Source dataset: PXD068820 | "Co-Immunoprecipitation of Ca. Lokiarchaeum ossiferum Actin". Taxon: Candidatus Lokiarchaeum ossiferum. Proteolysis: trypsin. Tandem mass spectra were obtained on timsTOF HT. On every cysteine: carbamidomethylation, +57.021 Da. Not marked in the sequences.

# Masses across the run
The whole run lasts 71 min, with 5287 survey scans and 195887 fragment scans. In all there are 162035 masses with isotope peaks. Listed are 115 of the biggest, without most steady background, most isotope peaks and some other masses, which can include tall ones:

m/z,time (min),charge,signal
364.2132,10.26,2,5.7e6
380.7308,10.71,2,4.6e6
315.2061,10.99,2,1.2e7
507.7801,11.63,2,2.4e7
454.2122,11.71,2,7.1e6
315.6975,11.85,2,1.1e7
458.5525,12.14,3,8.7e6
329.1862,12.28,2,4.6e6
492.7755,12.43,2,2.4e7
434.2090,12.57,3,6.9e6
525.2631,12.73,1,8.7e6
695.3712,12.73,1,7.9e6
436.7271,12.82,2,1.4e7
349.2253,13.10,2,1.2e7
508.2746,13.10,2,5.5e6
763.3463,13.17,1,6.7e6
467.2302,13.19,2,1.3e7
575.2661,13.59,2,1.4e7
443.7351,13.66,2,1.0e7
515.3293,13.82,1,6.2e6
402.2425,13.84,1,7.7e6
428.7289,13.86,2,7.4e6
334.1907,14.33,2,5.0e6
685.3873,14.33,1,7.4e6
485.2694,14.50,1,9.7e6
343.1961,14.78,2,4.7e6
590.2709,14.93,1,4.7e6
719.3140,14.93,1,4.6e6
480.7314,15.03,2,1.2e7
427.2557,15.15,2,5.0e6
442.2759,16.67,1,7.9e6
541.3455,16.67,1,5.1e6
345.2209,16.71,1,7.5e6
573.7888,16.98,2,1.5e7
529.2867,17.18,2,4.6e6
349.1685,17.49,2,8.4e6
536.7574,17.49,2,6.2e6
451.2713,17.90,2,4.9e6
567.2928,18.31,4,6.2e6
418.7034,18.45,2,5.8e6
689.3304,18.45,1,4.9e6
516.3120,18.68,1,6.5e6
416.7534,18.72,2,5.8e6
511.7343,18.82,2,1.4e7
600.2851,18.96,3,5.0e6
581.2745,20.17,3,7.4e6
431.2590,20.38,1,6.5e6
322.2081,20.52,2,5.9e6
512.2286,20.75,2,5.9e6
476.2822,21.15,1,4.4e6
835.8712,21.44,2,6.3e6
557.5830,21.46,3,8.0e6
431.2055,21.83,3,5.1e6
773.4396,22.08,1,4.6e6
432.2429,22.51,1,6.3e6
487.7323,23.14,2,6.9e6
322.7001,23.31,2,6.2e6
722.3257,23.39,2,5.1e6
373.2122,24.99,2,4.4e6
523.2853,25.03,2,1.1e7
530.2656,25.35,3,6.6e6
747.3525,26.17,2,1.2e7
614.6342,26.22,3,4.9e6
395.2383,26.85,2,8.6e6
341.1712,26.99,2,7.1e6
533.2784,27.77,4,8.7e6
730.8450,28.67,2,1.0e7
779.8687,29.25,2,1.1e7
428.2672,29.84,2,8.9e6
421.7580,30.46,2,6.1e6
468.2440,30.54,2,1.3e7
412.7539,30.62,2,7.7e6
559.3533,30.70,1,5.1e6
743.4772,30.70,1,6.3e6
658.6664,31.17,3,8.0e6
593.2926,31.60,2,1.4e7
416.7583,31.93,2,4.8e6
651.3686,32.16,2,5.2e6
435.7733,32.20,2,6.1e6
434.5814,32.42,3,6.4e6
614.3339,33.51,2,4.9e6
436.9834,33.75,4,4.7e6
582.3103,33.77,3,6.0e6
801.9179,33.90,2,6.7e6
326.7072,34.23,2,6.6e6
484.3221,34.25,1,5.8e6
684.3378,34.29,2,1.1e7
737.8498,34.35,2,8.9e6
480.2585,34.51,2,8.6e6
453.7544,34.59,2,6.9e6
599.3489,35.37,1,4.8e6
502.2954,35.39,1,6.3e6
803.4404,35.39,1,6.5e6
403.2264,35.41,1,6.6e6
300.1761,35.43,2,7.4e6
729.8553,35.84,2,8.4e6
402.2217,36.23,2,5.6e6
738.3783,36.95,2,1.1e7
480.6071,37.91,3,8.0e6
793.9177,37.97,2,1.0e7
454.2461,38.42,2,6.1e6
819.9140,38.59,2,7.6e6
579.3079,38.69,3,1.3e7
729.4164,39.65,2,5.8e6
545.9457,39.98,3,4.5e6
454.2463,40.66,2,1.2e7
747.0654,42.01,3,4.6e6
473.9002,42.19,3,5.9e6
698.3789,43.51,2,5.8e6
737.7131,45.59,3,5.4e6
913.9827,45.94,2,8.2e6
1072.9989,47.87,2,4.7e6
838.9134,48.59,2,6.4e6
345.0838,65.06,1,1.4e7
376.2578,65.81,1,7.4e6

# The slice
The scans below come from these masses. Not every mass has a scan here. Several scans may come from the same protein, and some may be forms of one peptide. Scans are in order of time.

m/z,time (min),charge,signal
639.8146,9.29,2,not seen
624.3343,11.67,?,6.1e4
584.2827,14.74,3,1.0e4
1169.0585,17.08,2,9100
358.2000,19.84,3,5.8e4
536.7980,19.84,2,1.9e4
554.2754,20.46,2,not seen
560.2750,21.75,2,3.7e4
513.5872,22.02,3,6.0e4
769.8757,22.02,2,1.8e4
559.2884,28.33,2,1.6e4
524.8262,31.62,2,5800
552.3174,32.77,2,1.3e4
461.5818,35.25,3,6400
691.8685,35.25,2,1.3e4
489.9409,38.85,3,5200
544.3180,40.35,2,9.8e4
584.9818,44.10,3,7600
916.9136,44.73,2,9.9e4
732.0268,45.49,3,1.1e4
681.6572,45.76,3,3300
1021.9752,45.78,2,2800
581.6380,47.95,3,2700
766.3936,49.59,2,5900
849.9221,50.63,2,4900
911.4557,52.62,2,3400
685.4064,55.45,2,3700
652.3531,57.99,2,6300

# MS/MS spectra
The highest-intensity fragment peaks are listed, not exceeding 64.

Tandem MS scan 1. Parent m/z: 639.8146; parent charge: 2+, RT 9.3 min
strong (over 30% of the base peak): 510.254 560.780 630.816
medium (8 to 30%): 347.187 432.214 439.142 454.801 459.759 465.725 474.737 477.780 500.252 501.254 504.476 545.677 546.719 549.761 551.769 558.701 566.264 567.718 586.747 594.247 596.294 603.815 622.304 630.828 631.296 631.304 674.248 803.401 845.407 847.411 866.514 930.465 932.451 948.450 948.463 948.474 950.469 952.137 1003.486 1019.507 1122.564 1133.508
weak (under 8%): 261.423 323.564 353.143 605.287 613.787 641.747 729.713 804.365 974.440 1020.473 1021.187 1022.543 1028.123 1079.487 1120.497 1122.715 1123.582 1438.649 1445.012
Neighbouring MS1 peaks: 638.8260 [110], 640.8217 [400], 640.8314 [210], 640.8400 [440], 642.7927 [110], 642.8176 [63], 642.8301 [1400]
Matched peaks:
| m/z | ion |
|---|---|
| 347.187 | y3 |
| 605.287 | y5 |
| 847.411 | y7 |
| 948.463 | y8 |
| 474.737 | y8²⁺ |
| 1019.507 | y9 |
| 510.254 | y9²⁺ |
| 560.780 | y10²⁺ |
| 596.294 | y11²⁺ |
| 432.214 | b5 |
| 803.401 | b8 |
| 1003.486 | b10 |
| 930.465 | y8-H2O |
| 465.725 | y8-H2O²⁺ |
| 501.254 | y9-H2O²⁺ |
| 551.769 | y10-H2O²⁺ |
| 630.816 | parent-H2O²⁺ |
| 631.296 | parent-NH3²⁺ |
Candidate: SATATNKEEAEK, confident

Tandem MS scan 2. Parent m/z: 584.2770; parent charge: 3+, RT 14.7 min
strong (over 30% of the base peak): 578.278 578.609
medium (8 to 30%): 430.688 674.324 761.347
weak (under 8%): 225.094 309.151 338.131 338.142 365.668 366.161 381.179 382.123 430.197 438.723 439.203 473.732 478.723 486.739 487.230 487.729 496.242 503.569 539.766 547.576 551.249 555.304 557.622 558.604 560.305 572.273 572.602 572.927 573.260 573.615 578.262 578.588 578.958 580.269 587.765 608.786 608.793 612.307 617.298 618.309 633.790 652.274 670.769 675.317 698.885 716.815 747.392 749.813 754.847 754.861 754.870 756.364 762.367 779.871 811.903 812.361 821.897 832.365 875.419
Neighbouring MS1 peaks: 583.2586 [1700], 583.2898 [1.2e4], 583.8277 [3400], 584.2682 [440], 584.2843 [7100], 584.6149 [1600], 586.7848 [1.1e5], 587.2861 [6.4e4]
Matched peaks:
| m/z | ion |
|---|---|
| 617.298 | y5 |
| 309.151 | y5²⁺ |
| 674.324 | y6 |
| 761.347 | y7 |
| 381.179 | y7²⁺ |
| 754.861 | y13²⁺ |
| 439.203 | b7²⁺ |
| 551.249 | y10-NH3²⁺ |
| 225.094 | b2-H2O |
| 365.668 | b6-H2O²⁺ |
| 366.161 | b6-NH3²⁺ |
| 430.197 | b7-H2O²⁺ |
| 430.688 | b7-NH3²⁺ |
| 486.739 | b8-H2O²⁺ |
| 487.230 | b8-NH3²⁺ |
| 587.765 | b11-NH3²⁺ |
| 652.274 | b12-NH3²⁺ |
| 578.278 | parent-H2O³⁺ |
| 578.609 | parent-NH3³⁺ |
Candidate: QNHRPDELSGGEQQR, probable

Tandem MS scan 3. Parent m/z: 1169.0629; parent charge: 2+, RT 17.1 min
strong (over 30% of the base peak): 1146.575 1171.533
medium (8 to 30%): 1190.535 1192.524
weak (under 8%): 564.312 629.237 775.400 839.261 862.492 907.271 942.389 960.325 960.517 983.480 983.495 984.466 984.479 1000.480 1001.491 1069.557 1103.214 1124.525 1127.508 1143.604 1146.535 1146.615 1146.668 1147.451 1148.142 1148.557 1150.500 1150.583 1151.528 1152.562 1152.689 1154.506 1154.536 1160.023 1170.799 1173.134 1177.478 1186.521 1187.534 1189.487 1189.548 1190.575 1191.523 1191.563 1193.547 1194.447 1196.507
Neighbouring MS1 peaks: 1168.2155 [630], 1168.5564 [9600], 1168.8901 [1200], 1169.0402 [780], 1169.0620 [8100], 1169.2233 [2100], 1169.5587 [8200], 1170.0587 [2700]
Matched peaks: nothing assigned
Candidate: not identified

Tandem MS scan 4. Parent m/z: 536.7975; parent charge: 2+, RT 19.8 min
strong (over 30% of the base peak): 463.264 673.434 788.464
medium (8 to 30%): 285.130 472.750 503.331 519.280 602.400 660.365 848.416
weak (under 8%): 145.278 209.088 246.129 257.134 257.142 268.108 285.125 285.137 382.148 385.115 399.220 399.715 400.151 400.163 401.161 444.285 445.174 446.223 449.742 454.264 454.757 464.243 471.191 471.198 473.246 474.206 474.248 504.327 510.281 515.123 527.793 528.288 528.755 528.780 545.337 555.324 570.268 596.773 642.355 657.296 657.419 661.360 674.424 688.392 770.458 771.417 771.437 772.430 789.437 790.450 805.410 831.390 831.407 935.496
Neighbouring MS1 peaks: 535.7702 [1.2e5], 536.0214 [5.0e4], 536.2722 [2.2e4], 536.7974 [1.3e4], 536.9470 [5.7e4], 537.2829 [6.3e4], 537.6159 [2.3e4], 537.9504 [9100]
Matched peaks:
| m/z | ion |
|---|---|
| 503.331 | y4 |
| 602.400 | y5 |
| 673.434 | y6 |
| 788.464 | y7 |
| 463.264 | y8²⁺ |
| 285.137 | b2 |
| 400.163 | b3 |
| 471.198 | b4 |
| 570.268 | b5 |
| 657.296 | b6 |
| 770.458 | y7-H2O |
| 771.437 | y7-NH3 |
| 454.264 | y8-H2O²⁺ |
| 454.757 | y8-NH3²⁺ |
| 382.148 | b3-H2O |
| 257.142 | a2 |
| 527.793 | parent-H2O²⁺ |
| 528.288 | parent-NH3²⁺ |
Candidate: FHDAVSIRK, confident

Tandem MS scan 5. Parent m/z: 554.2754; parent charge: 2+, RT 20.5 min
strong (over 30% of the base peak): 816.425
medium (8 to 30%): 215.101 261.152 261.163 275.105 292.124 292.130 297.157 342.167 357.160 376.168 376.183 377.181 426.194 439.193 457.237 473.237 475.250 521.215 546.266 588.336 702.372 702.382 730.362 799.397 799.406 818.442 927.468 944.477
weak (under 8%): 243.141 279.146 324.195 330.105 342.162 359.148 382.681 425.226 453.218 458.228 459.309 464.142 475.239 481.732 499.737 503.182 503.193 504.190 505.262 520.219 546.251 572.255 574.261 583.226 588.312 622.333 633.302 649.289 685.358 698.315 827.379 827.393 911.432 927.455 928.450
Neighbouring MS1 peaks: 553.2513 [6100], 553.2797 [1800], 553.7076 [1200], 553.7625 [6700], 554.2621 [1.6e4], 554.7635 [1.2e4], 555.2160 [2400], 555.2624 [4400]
Matched peaks:
| m/z | ion |
|---|---|
| 261.152 | y2 |
| 376.183 | y3 |
| 475.250 | y4 |
| 588.336 | y5 |
| 702.382 | y6 |
| 816.425 | y7 |
| 944.477 | y8 |
| 292.130 | b2 |
| 520.219 | b4 |
| 633.302 | b5 |
| 457.237 | y4-H2O |
| 458.228 | y4-NH3 |
| 685.358 | y6-NH3 |
| 799.397 | y7-NH3 |
| 927.455 | y8-NH3 |
| 275.105 | b2-NH3 |
| 503.193 | b4-NH3 |
| 928.450 | y8-NH3 iso1 |
Candidate: YQNNIVDNK, confident

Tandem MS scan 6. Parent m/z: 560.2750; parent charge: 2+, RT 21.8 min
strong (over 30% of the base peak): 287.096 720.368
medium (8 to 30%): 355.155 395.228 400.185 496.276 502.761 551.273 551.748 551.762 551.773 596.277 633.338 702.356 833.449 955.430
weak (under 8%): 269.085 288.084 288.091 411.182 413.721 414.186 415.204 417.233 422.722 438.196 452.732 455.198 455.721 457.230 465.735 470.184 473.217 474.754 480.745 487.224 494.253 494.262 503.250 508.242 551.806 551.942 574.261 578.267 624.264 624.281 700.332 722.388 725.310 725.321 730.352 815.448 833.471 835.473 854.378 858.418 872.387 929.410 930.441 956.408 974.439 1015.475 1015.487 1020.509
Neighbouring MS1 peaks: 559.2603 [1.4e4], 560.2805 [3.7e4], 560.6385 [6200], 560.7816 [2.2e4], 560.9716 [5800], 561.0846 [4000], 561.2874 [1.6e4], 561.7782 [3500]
Matched peaks:
| m/z | ion |
|---|---|
| 395.228 | y3 |
| 496.276 | y4 |
| 633.338 | y5 |
| 720.368 | y6 |
| 833.449 | y7 |
| 417.233 | y7²⁺ |
| 502.761 | y9²⁺ |
| 287.096 | b3 |
| 400.185 | b4 |
| 487.224 | b5 |
| 624.281 | b6 |
| 725.321 | b7 |
| 872.387 | b8 |
| 702.356 | y6-H2O |
| 815.448 | y7-H2O |
| 465.735 | y8-NH3²⁺ |
| 494.253 | y9-NH3²⁺ |
| 269.085 | b3-H2O |
| 470.184 | b5-NH3 |
| 854.378 | b8-H2O |
| 955.430 | b9-H2O |
| 956.408 | b9-NH3 |
| 596.277 | a6 |
| 551.273 | parent-H2O²⁺ |
| 551.762 | parent-NH3²⁺ |
| 473.217 | SHTF internal |
Candidate: DGNISHTFTK, confident

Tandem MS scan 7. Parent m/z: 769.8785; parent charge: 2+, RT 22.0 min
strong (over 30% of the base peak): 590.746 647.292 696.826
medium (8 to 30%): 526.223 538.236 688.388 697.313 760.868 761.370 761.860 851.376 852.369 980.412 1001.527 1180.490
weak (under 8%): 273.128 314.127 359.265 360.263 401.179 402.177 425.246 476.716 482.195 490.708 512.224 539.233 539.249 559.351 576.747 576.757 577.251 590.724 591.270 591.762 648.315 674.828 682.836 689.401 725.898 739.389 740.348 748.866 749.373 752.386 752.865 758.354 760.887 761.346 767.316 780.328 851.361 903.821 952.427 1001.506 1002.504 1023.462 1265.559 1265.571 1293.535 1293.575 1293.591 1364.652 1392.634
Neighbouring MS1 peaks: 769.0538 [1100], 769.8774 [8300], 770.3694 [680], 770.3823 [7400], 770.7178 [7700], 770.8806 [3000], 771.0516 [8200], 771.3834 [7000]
Matched peaks:
| m/z | ion |
|---|---|
| 359.265 | y3 |
| 559.351 | y5 |
| 688.388 | y6 |
| 1001.506 | y9 |
| 401.179 | b3 |
| 538.236 | b4 |
| 851.361 | b7 |
| 980.412 | b8 |
| 490.708 | b8²⁺ |
| 526.223 | b9²⁺ |
| 1180.490 | b10 |
| 590.746 | b10²⁺ |
| 1293.575 | b11 |
| 647.292 | b11²⁺ |
| 1392.634 | b12 |
| 696.826 | b12²⁺ |
| 1364.652 | y12-H2O |
| 482.195 | b8-NH3²⁺ |
| 1265.571 | a11 |
| 760.868 | parent-H2O²⁺ |
| 761.370 | parent-NH3²⁺ |
Candidate: RDEHPTDEAELVK, confident

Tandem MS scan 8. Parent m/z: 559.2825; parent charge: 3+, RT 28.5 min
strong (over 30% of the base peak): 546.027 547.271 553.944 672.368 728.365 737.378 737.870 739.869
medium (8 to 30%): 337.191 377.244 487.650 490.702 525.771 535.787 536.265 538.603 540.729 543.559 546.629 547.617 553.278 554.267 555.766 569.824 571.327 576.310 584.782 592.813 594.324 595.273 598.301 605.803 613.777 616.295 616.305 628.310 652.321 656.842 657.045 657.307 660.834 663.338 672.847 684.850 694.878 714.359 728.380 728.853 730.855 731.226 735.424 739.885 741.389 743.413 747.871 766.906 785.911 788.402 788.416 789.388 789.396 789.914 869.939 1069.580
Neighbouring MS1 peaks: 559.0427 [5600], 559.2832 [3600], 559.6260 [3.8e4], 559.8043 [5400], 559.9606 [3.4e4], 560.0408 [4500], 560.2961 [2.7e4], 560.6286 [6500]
Matched peaks:
| m/z | ion |
|---|---|
| 672.368 | y6 |
| 616.305 | y11²⁺ |
| 672.847 | y12²⁺ |
| 737.378 | y13²⁺ |
| 525.771 | y10-H2O²⁺ |
| 728.365 | y13-H2O²⁺ |
| 728.853 | y13-NH3²⁺ |
| 553.278 | parent-H2O³⁺ |
Candidate: TTEIYHTTGPEAISR, probable

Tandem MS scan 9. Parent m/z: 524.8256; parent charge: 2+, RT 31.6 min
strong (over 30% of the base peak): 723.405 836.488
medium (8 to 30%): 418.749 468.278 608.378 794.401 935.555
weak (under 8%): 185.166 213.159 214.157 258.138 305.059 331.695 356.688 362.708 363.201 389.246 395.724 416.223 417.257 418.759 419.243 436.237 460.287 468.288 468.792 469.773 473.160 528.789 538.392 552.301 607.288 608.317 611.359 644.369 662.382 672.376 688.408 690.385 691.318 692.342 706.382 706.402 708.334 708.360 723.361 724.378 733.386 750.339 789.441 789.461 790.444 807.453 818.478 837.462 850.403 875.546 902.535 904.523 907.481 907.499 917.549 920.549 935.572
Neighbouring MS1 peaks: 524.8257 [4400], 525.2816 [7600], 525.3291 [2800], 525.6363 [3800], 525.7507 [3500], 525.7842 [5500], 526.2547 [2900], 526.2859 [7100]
Matched peaks: nothing assigned
Candidate: not identified

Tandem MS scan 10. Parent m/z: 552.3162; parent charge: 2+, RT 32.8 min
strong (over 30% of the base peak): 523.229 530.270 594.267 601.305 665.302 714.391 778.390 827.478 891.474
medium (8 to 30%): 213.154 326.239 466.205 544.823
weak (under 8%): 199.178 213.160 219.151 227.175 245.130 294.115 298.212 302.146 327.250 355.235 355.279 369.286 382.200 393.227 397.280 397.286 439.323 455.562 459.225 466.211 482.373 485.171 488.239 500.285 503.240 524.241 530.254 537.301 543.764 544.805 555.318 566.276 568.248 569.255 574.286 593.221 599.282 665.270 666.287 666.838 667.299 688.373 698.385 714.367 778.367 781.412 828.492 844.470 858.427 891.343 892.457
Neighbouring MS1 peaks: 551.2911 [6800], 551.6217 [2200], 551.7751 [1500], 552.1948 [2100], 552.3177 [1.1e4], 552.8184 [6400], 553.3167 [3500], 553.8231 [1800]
Matched peaks:
| m/z | ion |
|---|---|
| 466.205 | y4 |
| 523.229 | y5 |
| 594.267 | y6 |
| 665.302 | y7 |
| 778.390 | y8 |
| 891.474 | y9 |
| 213.160 | b2 |
| 326.239 | b3 |
| 439.323 | b4 |
| 302.146 | y3-NH3 |
| 530.270 | y6-CH4SO |
| 601.305 | y7-CH4SO |
| 714.391 | y8-CH4SO |
| 827.478 | y9-CH4SO |
| 199.178 | II-CO internal |
| 227.175 | II internal |
| 298.212 | IIA internal |
Candidate: VIIIAAGM(+15.99)GSR, confident

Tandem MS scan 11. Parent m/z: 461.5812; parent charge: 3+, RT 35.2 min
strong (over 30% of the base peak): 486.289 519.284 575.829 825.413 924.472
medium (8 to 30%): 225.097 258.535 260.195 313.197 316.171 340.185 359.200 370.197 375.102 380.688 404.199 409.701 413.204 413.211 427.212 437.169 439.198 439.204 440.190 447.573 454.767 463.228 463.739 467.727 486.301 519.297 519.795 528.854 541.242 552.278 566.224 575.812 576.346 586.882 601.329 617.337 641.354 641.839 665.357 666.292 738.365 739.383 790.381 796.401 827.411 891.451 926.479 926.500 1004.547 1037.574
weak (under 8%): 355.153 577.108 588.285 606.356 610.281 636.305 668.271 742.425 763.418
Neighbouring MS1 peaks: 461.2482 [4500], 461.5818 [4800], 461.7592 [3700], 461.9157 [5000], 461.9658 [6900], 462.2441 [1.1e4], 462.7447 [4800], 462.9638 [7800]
Matched peaks:
| m/z | ion |
|---|---|
| 260.195 | y2 |
| 486.289 | y4 |
| 601.329 | y5 |
| 738.365 | y6 |
| 825.413 | y7 |
| 413.211 | y7²⁺ |
| 924.472 | y8 |
| 1037.574 | y9 |
| 519.284 | y9²⁺ |
| 575.829 | y10²⁺ |
| 641.354 | y11²⁺ |
| 404.199 | y7-H2O²⁺ |
| 225.097 | SH internal |
| 340.185 | PEL internal |
| 439.198 | VSHD internal |
Candidate: TMIIVSHDPELK, confident

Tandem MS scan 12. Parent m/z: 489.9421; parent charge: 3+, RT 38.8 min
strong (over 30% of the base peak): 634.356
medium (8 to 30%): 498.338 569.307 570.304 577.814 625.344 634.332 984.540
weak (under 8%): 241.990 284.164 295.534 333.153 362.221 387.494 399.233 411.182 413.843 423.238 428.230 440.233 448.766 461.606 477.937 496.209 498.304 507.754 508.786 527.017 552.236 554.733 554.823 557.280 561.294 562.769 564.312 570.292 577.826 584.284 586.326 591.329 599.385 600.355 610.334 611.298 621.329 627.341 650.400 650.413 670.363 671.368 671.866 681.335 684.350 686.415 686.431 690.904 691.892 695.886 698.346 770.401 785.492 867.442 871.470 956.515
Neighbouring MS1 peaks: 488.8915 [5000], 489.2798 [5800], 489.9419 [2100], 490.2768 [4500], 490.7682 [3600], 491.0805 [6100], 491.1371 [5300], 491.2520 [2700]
Matched peaks:
| m/z | ion |
|---|---|
| 498.304 | y4 |
| 577.814 | y9²⁺ |
| 634.356 | y10²⁺ |
| 423.238 | y10³⁺ |
| 690.904 | y11²⁺ |
| 625.344 | y10-H2O²⁺ |
| 399.233 | IER internal |
Candidate: SLIEREIETLHK, probable

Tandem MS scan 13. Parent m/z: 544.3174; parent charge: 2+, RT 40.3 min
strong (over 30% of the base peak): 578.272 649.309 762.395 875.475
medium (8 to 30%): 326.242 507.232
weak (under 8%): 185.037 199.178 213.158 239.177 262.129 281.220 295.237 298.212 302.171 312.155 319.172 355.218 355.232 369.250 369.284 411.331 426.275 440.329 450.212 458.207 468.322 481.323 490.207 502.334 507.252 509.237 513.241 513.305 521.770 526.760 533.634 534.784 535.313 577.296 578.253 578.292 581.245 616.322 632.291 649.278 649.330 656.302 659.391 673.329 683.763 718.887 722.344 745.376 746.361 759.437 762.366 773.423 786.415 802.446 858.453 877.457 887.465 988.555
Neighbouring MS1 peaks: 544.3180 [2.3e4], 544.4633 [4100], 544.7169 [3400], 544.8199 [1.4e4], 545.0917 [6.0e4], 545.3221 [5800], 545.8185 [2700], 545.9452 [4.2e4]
Against scan 10, this peptide measures about 16.00 Da lighter. Recurring here: that scan's b2 and b3. Moved by the same mass: that scan's y4 to 450.212, y5 to 507.232, y6 to 578.272, y7 to 649.309, y8 to 762.395.
Matched peaks:
| m/z | ion |
|---|---|
| 319.172 | y3 |
| 450.212 | y4 |
| 507.232 | y5 |
| 578.272 | y6 |
| 649.309 | y7 |
| 762.395 | y8 |
| 875.475 | y9 |
| 988.555 | y10 |
| 213.158 | b2 |
| 326.242 | b3 |
| 490.207 | y5-NH3 |
| 632.291 | y7-NH3 |
| 745.376 | y8-NH3 |
| 858.453 | y9-NH3 |
| 535.313 | parent-H2O²⁺ |
| 298.212 | IIA internal |
| 369.250 | IIAA internal |
Candidate: VIIIAAGMGSR, confident

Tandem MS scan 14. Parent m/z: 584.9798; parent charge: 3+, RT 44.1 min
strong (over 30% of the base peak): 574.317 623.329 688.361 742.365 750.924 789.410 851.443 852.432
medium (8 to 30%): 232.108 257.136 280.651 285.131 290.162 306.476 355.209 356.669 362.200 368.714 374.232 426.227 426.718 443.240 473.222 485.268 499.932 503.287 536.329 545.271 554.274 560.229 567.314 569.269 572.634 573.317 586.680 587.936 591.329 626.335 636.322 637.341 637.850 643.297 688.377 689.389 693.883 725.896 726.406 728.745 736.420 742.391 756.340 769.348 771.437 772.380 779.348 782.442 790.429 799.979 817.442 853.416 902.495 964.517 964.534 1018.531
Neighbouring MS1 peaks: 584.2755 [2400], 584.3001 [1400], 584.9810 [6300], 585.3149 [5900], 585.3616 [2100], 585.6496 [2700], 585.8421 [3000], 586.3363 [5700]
Matched peaks:
| m/z | ion |
|---|---|
| 503.287 | y4 |
| 574.317 | y5 |
| 688.361 | y6 |
| 789.410 | y7 |
| 902.495 | y8 |
| 285.131 | b2 |
| 623.329 | b5 |
| 736.420 | b6 |
| 368.714 | b6²⁺ |
| 851.443 | b7 |
| 426.227 | b7²⁺ |
| 964.517 | b8 |
| 485.268 | y4-H2O |
| 772.380 | y7-NH3 |
| 443.240 | y8-NH3²⁺ |
| 725.896 | y13-H2O²⁺ |
| 257.136 | a2 |
| 567.314 | PIQLD internal |
Candidate: FHPIQLDITNAEQVK, confident

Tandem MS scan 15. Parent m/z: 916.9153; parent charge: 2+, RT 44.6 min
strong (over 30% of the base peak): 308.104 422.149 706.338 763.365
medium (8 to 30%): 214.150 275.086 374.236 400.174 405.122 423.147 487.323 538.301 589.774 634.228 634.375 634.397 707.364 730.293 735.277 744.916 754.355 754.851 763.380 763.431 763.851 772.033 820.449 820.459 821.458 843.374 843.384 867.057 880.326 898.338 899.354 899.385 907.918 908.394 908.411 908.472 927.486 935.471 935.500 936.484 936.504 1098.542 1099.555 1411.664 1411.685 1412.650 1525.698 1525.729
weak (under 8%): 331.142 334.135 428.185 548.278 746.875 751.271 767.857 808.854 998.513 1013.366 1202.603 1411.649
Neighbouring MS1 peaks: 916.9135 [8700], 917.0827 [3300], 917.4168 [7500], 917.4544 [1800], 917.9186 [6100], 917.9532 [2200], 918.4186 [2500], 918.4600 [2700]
Matched peaks:
| m/z | ion |
|---|---|
| 374.236 | y4 |
| 487.323 | y5 |
| 634.397 | y6 |
| 763.431 | y7 |
| 820.459 | y8 |
| 935.471 | y9 |
| 1098.542 | y10 |
| 1411.664 | y13 |
| 706.338 | y13²⁺ |
| 1525.729 | y14 |
| 763.365 | y14²⁺ |
| 843.374 | y15²⁺ |
| 308.104 | b2 |
| 422.149 | b3 |
| 634.228 | b5 |
| 735.277 | b6 |
| 898.338 | b7 |
| 1013.366 | b8 |
| 754.355 | y14-H2O²⁺ |
| 754.851 | y14-NH3²⁺ |
| 405.122 | b3-NH3 |
| 880.326 | b7-H2O |
| 907.918 | parent-H2O²⁺ |
| 908.394 | parent-NH3²⁺ |
Candidate: FCNPDTYDGEFIGVAK, confident

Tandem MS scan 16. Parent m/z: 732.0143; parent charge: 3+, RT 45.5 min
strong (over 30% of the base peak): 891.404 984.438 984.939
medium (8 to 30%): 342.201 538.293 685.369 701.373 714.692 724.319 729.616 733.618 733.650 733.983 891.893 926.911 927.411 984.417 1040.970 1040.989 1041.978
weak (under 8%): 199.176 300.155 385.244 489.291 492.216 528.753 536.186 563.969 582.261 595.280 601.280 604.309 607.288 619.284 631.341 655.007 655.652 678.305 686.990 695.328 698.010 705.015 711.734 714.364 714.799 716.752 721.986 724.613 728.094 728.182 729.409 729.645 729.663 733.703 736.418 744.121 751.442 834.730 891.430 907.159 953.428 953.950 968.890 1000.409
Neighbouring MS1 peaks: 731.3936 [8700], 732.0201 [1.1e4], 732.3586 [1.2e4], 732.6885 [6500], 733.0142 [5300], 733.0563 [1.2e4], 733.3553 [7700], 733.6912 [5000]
Matched peaks:
| m/z | ion |
|---|---|
| 489.291 | y3 |
| 604.309 | y4 |
| 701.373 | y5 |
| 891.404 | y14²⁺ |
| 926.911 | y15²⁺ |
| 984.438 | y16²⁺ |
| 1040.970 | y17²⁺ |
| 342.201 | b3 |
| 695.328 | y11-NH3²⁺ |
| 300.155 | LDA internal |
| 536.186 | DM(+15.99)CI internal |
| 927.411 | y15²⁺ iso1 |
| 984.939 | y16²⁺ iso1 |
Candidate: ILDAPYDM(+15.99)CIGVEPDWRK, probable

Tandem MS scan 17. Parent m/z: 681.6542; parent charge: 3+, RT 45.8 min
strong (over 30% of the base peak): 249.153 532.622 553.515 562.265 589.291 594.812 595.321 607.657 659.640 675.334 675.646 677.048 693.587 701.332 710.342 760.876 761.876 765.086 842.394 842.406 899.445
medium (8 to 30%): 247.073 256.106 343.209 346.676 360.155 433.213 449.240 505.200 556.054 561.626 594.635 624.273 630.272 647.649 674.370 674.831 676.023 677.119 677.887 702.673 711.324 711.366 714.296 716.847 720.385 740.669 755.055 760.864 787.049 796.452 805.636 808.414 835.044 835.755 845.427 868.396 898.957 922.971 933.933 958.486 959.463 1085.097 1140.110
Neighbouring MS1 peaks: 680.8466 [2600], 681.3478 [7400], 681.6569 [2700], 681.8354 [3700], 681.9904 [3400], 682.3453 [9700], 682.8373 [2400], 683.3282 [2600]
Matched peaks:
| m/z | ion |
|---|---|
| 594.812 | y10²⁺ |
| 674.831 | y11²⁺ |
| 710.342 | y12²⁺ |
| 760.876 | y13²⁺ |
| 842.406 | y14²⁺ |
| 898.957 | y15²⁺ |
| 247.073 | b2 |
| 360.155 | b3 |
| 624.273 | b5 |
| 701.332 | y12-H2O²⁺ |
| 675.646 | parent-H2O³⁺ |
| 449.240 | IYTA internal |
Candidate: DMIYTACPDGIRPVCFK, probable

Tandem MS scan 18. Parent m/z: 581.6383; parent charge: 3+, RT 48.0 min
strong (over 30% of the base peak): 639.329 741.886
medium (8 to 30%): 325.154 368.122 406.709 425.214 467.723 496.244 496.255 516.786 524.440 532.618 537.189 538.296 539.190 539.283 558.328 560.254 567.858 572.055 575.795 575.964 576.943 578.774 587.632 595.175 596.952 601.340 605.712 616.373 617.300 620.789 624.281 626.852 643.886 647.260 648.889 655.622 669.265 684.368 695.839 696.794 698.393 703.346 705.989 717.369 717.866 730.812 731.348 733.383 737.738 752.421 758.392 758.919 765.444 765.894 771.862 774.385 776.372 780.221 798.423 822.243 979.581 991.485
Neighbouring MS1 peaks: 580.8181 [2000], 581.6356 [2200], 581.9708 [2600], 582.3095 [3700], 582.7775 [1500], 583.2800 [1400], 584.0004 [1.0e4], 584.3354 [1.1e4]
Matched peaks:
| m/z | ion |
|---|---|
| 639.329 | y5 |
| 752.421 | y6 |
| 558.328 | y9²⁺ |
| 626.852 | y10²⁺ |
| 684.368 | y11²⁺ |
| 741.886 | y12²⁺ |
| 798.423 | y13²⁺ |
| 532.618 | y13³⁺ |
| 991.485 | b8 |
| 496.255 | b8²⁺ |
| 717.369 | b12²⁺ |
| 733.383 | y12-NH3²⁺ |
| 575.964 | parent-NH3³⁺ |
| 368.122 | DDH internal |
| 717.866 | b12²⁺ iso1 |
Candidate: FIDDHHLLILTDYK, confident

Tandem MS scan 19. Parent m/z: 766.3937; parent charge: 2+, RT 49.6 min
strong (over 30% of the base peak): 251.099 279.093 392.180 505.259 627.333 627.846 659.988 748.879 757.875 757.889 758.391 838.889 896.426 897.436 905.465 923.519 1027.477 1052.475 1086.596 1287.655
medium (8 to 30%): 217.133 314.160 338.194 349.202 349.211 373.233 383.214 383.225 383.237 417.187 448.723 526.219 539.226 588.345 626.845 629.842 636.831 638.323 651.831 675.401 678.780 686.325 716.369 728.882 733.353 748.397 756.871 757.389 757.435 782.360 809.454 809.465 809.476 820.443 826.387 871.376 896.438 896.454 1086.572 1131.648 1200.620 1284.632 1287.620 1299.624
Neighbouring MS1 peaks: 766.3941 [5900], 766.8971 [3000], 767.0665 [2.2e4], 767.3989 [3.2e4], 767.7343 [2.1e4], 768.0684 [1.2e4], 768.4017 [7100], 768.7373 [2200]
Matched peaks:
| m/z | ion |
|---|---|
| 349.211 | y3 |
| 809.476 | y7 |
| 923.519 | y8 |
| 1086.572 | y9 |
| 1200.620 | y10 |
| 1287.655 | y11 |
| 1284.632 | b11 |
| 1052.475 | b9-H2O |
| 217.133 | a2 |
| 757.389 | parent-H2O²⁺ |
| 757.875 | parent-NH3²⁺ |
| 539.226 | NYNF internal |
| 757.889 | parent-H2O²⁺ iso1 |
| 758.391 | parent-H2O²⁺ iso2 |
Candidate: PFSNYNFSIITTK, confident

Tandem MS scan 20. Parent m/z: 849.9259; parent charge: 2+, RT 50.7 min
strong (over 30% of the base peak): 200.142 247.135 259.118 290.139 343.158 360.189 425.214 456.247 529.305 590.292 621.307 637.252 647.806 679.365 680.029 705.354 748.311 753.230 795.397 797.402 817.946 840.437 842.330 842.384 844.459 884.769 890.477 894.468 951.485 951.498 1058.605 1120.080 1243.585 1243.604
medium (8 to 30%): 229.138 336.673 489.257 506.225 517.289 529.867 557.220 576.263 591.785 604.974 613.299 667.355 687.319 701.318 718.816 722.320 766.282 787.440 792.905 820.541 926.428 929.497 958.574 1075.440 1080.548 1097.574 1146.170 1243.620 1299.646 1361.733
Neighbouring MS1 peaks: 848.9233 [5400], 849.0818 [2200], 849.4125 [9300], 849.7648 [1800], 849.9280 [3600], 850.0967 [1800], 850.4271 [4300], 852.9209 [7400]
Matched peaks:
| m/z | ion |
|---|---|
| 425.214 | y3 |
| 795.397 | y7 |
| 894.468 | y8 |
| 951.485 | y9 |
| 1080.548 | y10 |
| 1243.604 | y11 |
| 792.905 | y14²⁺ |
| 343.158 | b3 |
| 456.247 | b4 |
| 613.299 | y11-H2O²⁺ |
| 200.142 | a2 |
Candidate: NLDIYEGVEAGLYSR, confident

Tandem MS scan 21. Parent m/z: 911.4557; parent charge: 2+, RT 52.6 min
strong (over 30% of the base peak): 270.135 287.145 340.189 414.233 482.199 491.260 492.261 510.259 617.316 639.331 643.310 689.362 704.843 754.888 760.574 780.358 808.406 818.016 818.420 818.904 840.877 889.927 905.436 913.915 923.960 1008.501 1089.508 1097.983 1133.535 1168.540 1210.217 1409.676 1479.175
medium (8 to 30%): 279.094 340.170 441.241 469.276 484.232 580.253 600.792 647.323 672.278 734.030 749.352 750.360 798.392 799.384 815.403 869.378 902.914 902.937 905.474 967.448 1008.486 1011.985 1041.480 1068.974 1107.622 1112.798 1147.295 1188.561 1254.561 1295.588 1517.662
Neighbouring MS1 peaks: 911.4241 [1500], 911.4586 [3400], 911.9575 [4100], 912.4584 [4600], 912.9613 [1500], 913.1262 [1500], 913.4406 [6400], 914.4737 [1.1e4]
Matched peaks:
| m/z | ion |
|---|---|
| 491.260 | y4 |
| 689.362 | y6 |
| 1295.588 | y12 |
| 704.843 | y13²⁺ |
| 414.233 | b4 |
| 815.403 | b7 |
| 1133.535 | b11 |
| 818.420 | y7-H2O |
| 798.392 | b7-NH3 |
| 902.937 | parent-NH3²⁺ |
| 469.276 | NILQ internal |
Candidate: SVNILQCGGGFPTWTGK, probable

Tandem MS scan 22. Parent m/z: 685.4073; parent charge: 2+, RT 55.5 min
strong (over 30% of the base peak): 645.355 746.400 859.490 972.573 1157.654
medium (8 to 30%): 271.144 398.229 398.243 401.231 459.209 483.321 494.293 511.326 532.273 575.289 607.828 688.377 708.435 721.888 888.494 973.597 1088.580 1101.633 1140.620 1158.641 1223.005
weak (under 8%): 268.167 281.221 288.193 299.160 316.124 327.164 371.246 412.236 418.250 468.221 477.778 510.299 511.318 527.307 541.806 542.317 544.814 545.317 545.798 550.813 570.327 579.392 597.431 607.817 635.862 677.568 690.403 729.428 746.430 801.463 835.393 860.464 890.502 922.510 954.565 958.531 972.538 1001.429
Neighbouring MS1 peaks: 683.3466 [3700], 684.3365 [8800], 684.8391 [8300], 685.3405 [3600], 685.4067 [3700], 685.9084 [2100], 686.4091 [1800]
Matched peaks:
| m/z | ion |
|---|---|
| 532.273 | y4 |
| 645.355 | y5 |
| 746.400 | y6 |
| 859.490 | y7 |
| 972.573 | y8 |
| 550.813 | y9²⁺ |
| 1157.654 | y10 |
| 635.862 | y11²⁺ |
| 398.243 | b4 |
| 511.326 | b5 |
| 954.565 | y8-H2O |
| 477.778 | y8-H2O²⁺ |
| 541.806 | y9-H2O²⁺ |
| 542.317 | y9-NH3²⁺ |
| 1140.620 | y10-NH3 |
| 570.327 | y10-H2O²⁺ |
| 494.293 | b5-NH3 |
| 708.435 | b7-NH3 |
| 459.209 | TLED internal |
Candidate: VIGQILTLEDLR, confident

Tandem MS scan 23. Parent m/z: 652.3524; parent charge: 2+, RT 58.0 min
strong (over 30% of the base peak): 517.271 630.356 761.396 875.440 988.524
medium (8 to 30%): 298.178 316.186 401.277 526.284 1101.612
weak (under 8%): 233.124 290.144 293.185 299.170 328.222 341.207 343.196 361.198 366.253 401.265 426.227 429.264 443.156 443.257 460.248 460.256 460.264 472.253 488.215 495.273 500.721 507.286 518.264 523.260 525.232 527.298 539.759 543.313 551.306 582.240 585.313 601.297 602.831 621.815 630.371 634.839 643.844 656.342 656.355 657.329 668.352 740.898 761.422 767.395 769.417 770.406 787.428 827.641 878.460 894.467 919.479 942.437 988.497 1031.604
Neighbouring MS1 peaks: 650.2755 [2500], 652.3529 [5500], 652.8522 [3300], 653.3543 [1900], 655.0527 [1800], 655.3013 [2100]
Matched peaks:
| m/z | ion |
|---|---|
| 290.144 | y2 |
| 460.248 | y4 |
| 517.271 | y5 |
| 630.356 | y6 |
| 761.396 | y7 |
| 875.440 | y8 |
| 988.524 | y9 |
| 1101.612 | y10 |
| 551.306 | y10²⁺ |
| 316.186 | b3 |
| 429.264 | b4 |
| 543.313 | b5 |
| 787.428 | b7 |
| 298.178 | b3-H2O |
| 526.284 | b5-NH3 |
| 656.342 | b6-H2O |
| 657.329 | b6-NH3 |
| 769.417 | b7-H2O |
| 770.406 | b7-NH3 |
| 401.277 | a4 |
| 643.844 | parent-NH3²⁺ |
| 328.222 | TLL internal |
Candidate: TTLLNMIGGLDR, confident

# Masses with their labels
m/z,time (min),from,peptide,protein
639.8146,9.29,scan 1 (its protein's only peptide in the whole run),SATATNKEEAEK,carbamoyl-phosphate synthase (ammonia) (A0ABY6HM54) (rests on one peptide)
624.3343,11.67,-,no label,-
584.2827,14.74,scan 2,QNHRPDELSGGEQQR,Vitamin B12 import ATP-binding protein BtuD (A0ABY6HPL8)
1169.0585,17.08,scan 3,no label,-
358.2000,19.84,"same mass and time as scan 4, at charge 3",FHDAVSIRK,MobA-like NTP transferase domain-containing protein (A0ABY6HWM5)
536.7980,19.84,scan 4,FHDAVSIRK,MobA-like NTP transferase domain-containing protein (A0ABY6HWM5)
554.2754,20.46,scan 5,YQNNIVDNK,MobA-like NTP transferase domain-containing protein (A0ABY6HWM5)
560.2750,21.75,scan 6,DGNISHTFTK,Vitamin B12 import ATP-binding protein BtuD (A0ABY6HPL8)
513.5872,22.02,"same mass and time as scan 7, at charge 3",RDEHPTDEAELVK,MobA-like NTP transferase domain-containing protein (A0ABY6HWM5)
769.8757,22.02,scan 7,RDEHPTDEAELVK,MobA-like NTP transferase domain-containing protein (A0ABY6HWM5)
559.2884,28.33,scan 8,TTEIYHTTGPEAISR,RmlD-like substrate binding domain-containing protein (A0ABY6HXE6)
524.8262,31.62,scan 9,no label,-
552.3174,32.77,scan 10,VIIIAAGM(+15.99)GSR,MobA-like NTP transferase domain-containing protein (A0ABY6HWM5)
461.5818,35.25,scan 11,TMIIVSHDPELK,Vitamin B12 import ATP-binding protein BtuD (A0ABY6HPL8)
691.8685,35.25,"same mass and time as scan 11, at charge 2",TMIIVSHDPELK,Vitamin B12 import ATP-binding protein BtuD (A0ABY6HPL8)
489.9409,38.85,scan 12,SLIEREIETLHK,MobA-like NTP transferase domain-containing protein (A0ABY6HWM5)
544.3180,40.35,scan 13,VIIIAAGMGSR,MobA-like NTP transferase domain-containing protein (A0ABY6HWM5)
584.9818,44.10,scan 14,FHPIQLDITNAEQVK,RmlD-like substrate binding domain-containing protein (A0ABY6HXE6)
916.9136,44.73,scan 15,FCNPDTYDGEFIGVAK,MobA-like NTP transferase domain-containing protein (A0ABY6HWM5)
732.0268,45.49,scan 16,ILDAPYDM(+15.99)CIGVEPDWRK,MobA-like NTP transferase domain-containing protein (A0ABY6HWM5)
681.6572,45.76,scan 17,DMIYTACPDGIRPVCFK,TIGR04076 family protein (A0ABY6HWN8)
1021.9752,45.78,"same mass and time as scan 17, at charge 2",DMIYTACPDGIRPVCFK,TIGR04076 family protein (A0ABY6HWN8)
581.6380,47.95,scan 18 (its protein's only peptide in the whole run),FIDDHHLLILTDYK,Peptidase S9 prolyl oligopeptidase catalytic domain-containing protein (A0ABY6HXR9) (rests on one peptide)
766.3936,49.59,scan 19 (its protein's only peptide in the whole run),PFSNYNFSIITTK,YjbQ family protein (A0ABY6HND9) (rests on one peptide)
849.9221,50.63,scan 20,NLDIYEGVEAGLYSR,Gamma-glutamylcyclotransferase AIG2-like domain-containing protein (A0ABY6HNE1)
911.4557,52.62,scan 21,SVNILQCGGGFPTWTGK,TIGR04076 family protein (A0ABY6HWN8)
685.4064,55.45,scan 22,VIGQILTLEDLR,Sulfide dehydrogenase subunit alpha (A0ABY6HUQ2)
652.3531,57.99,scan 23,TTLLNMIGGLDR,Vitamin B12 import ATP-binding protein BtuD (A0ABY6HPL8)

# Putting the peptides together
- Scans 2, 6, 11 and 23: 4 peptides of Vitamin B12 import ATP-binding protein BtuD (NEF87_001750, A0ABY6HPL8). These scans cover residues 51-62, 141-155, 201-212 and 223-232 of its 288 residues.
- Scans 4, 5, 7, 10, 12, 13, 15 and 16: 7 peptides of MobA-like NTP transferase domain-containing protein (NEF87_004220, A0ABY6HWM5). These scans cover residues 58-66, 69-79, 99-110, 177-194, 199-211, 223-238 and 268-276 of its 323 residues.
- Scans 8 and 14: 2 peptides of RmlD-like substrate binding domain-containing protein (NEF87_004321, A0ABY6HXE6). These scans cover residues 41-55 and 215-229 of its 294 residues.
- Scans 17 and 21: 2 peptides of TIGR04076 family protein (NEF87_003159, A0ABY6HWN8). These scans cover residues 64-97 of its 103 residues.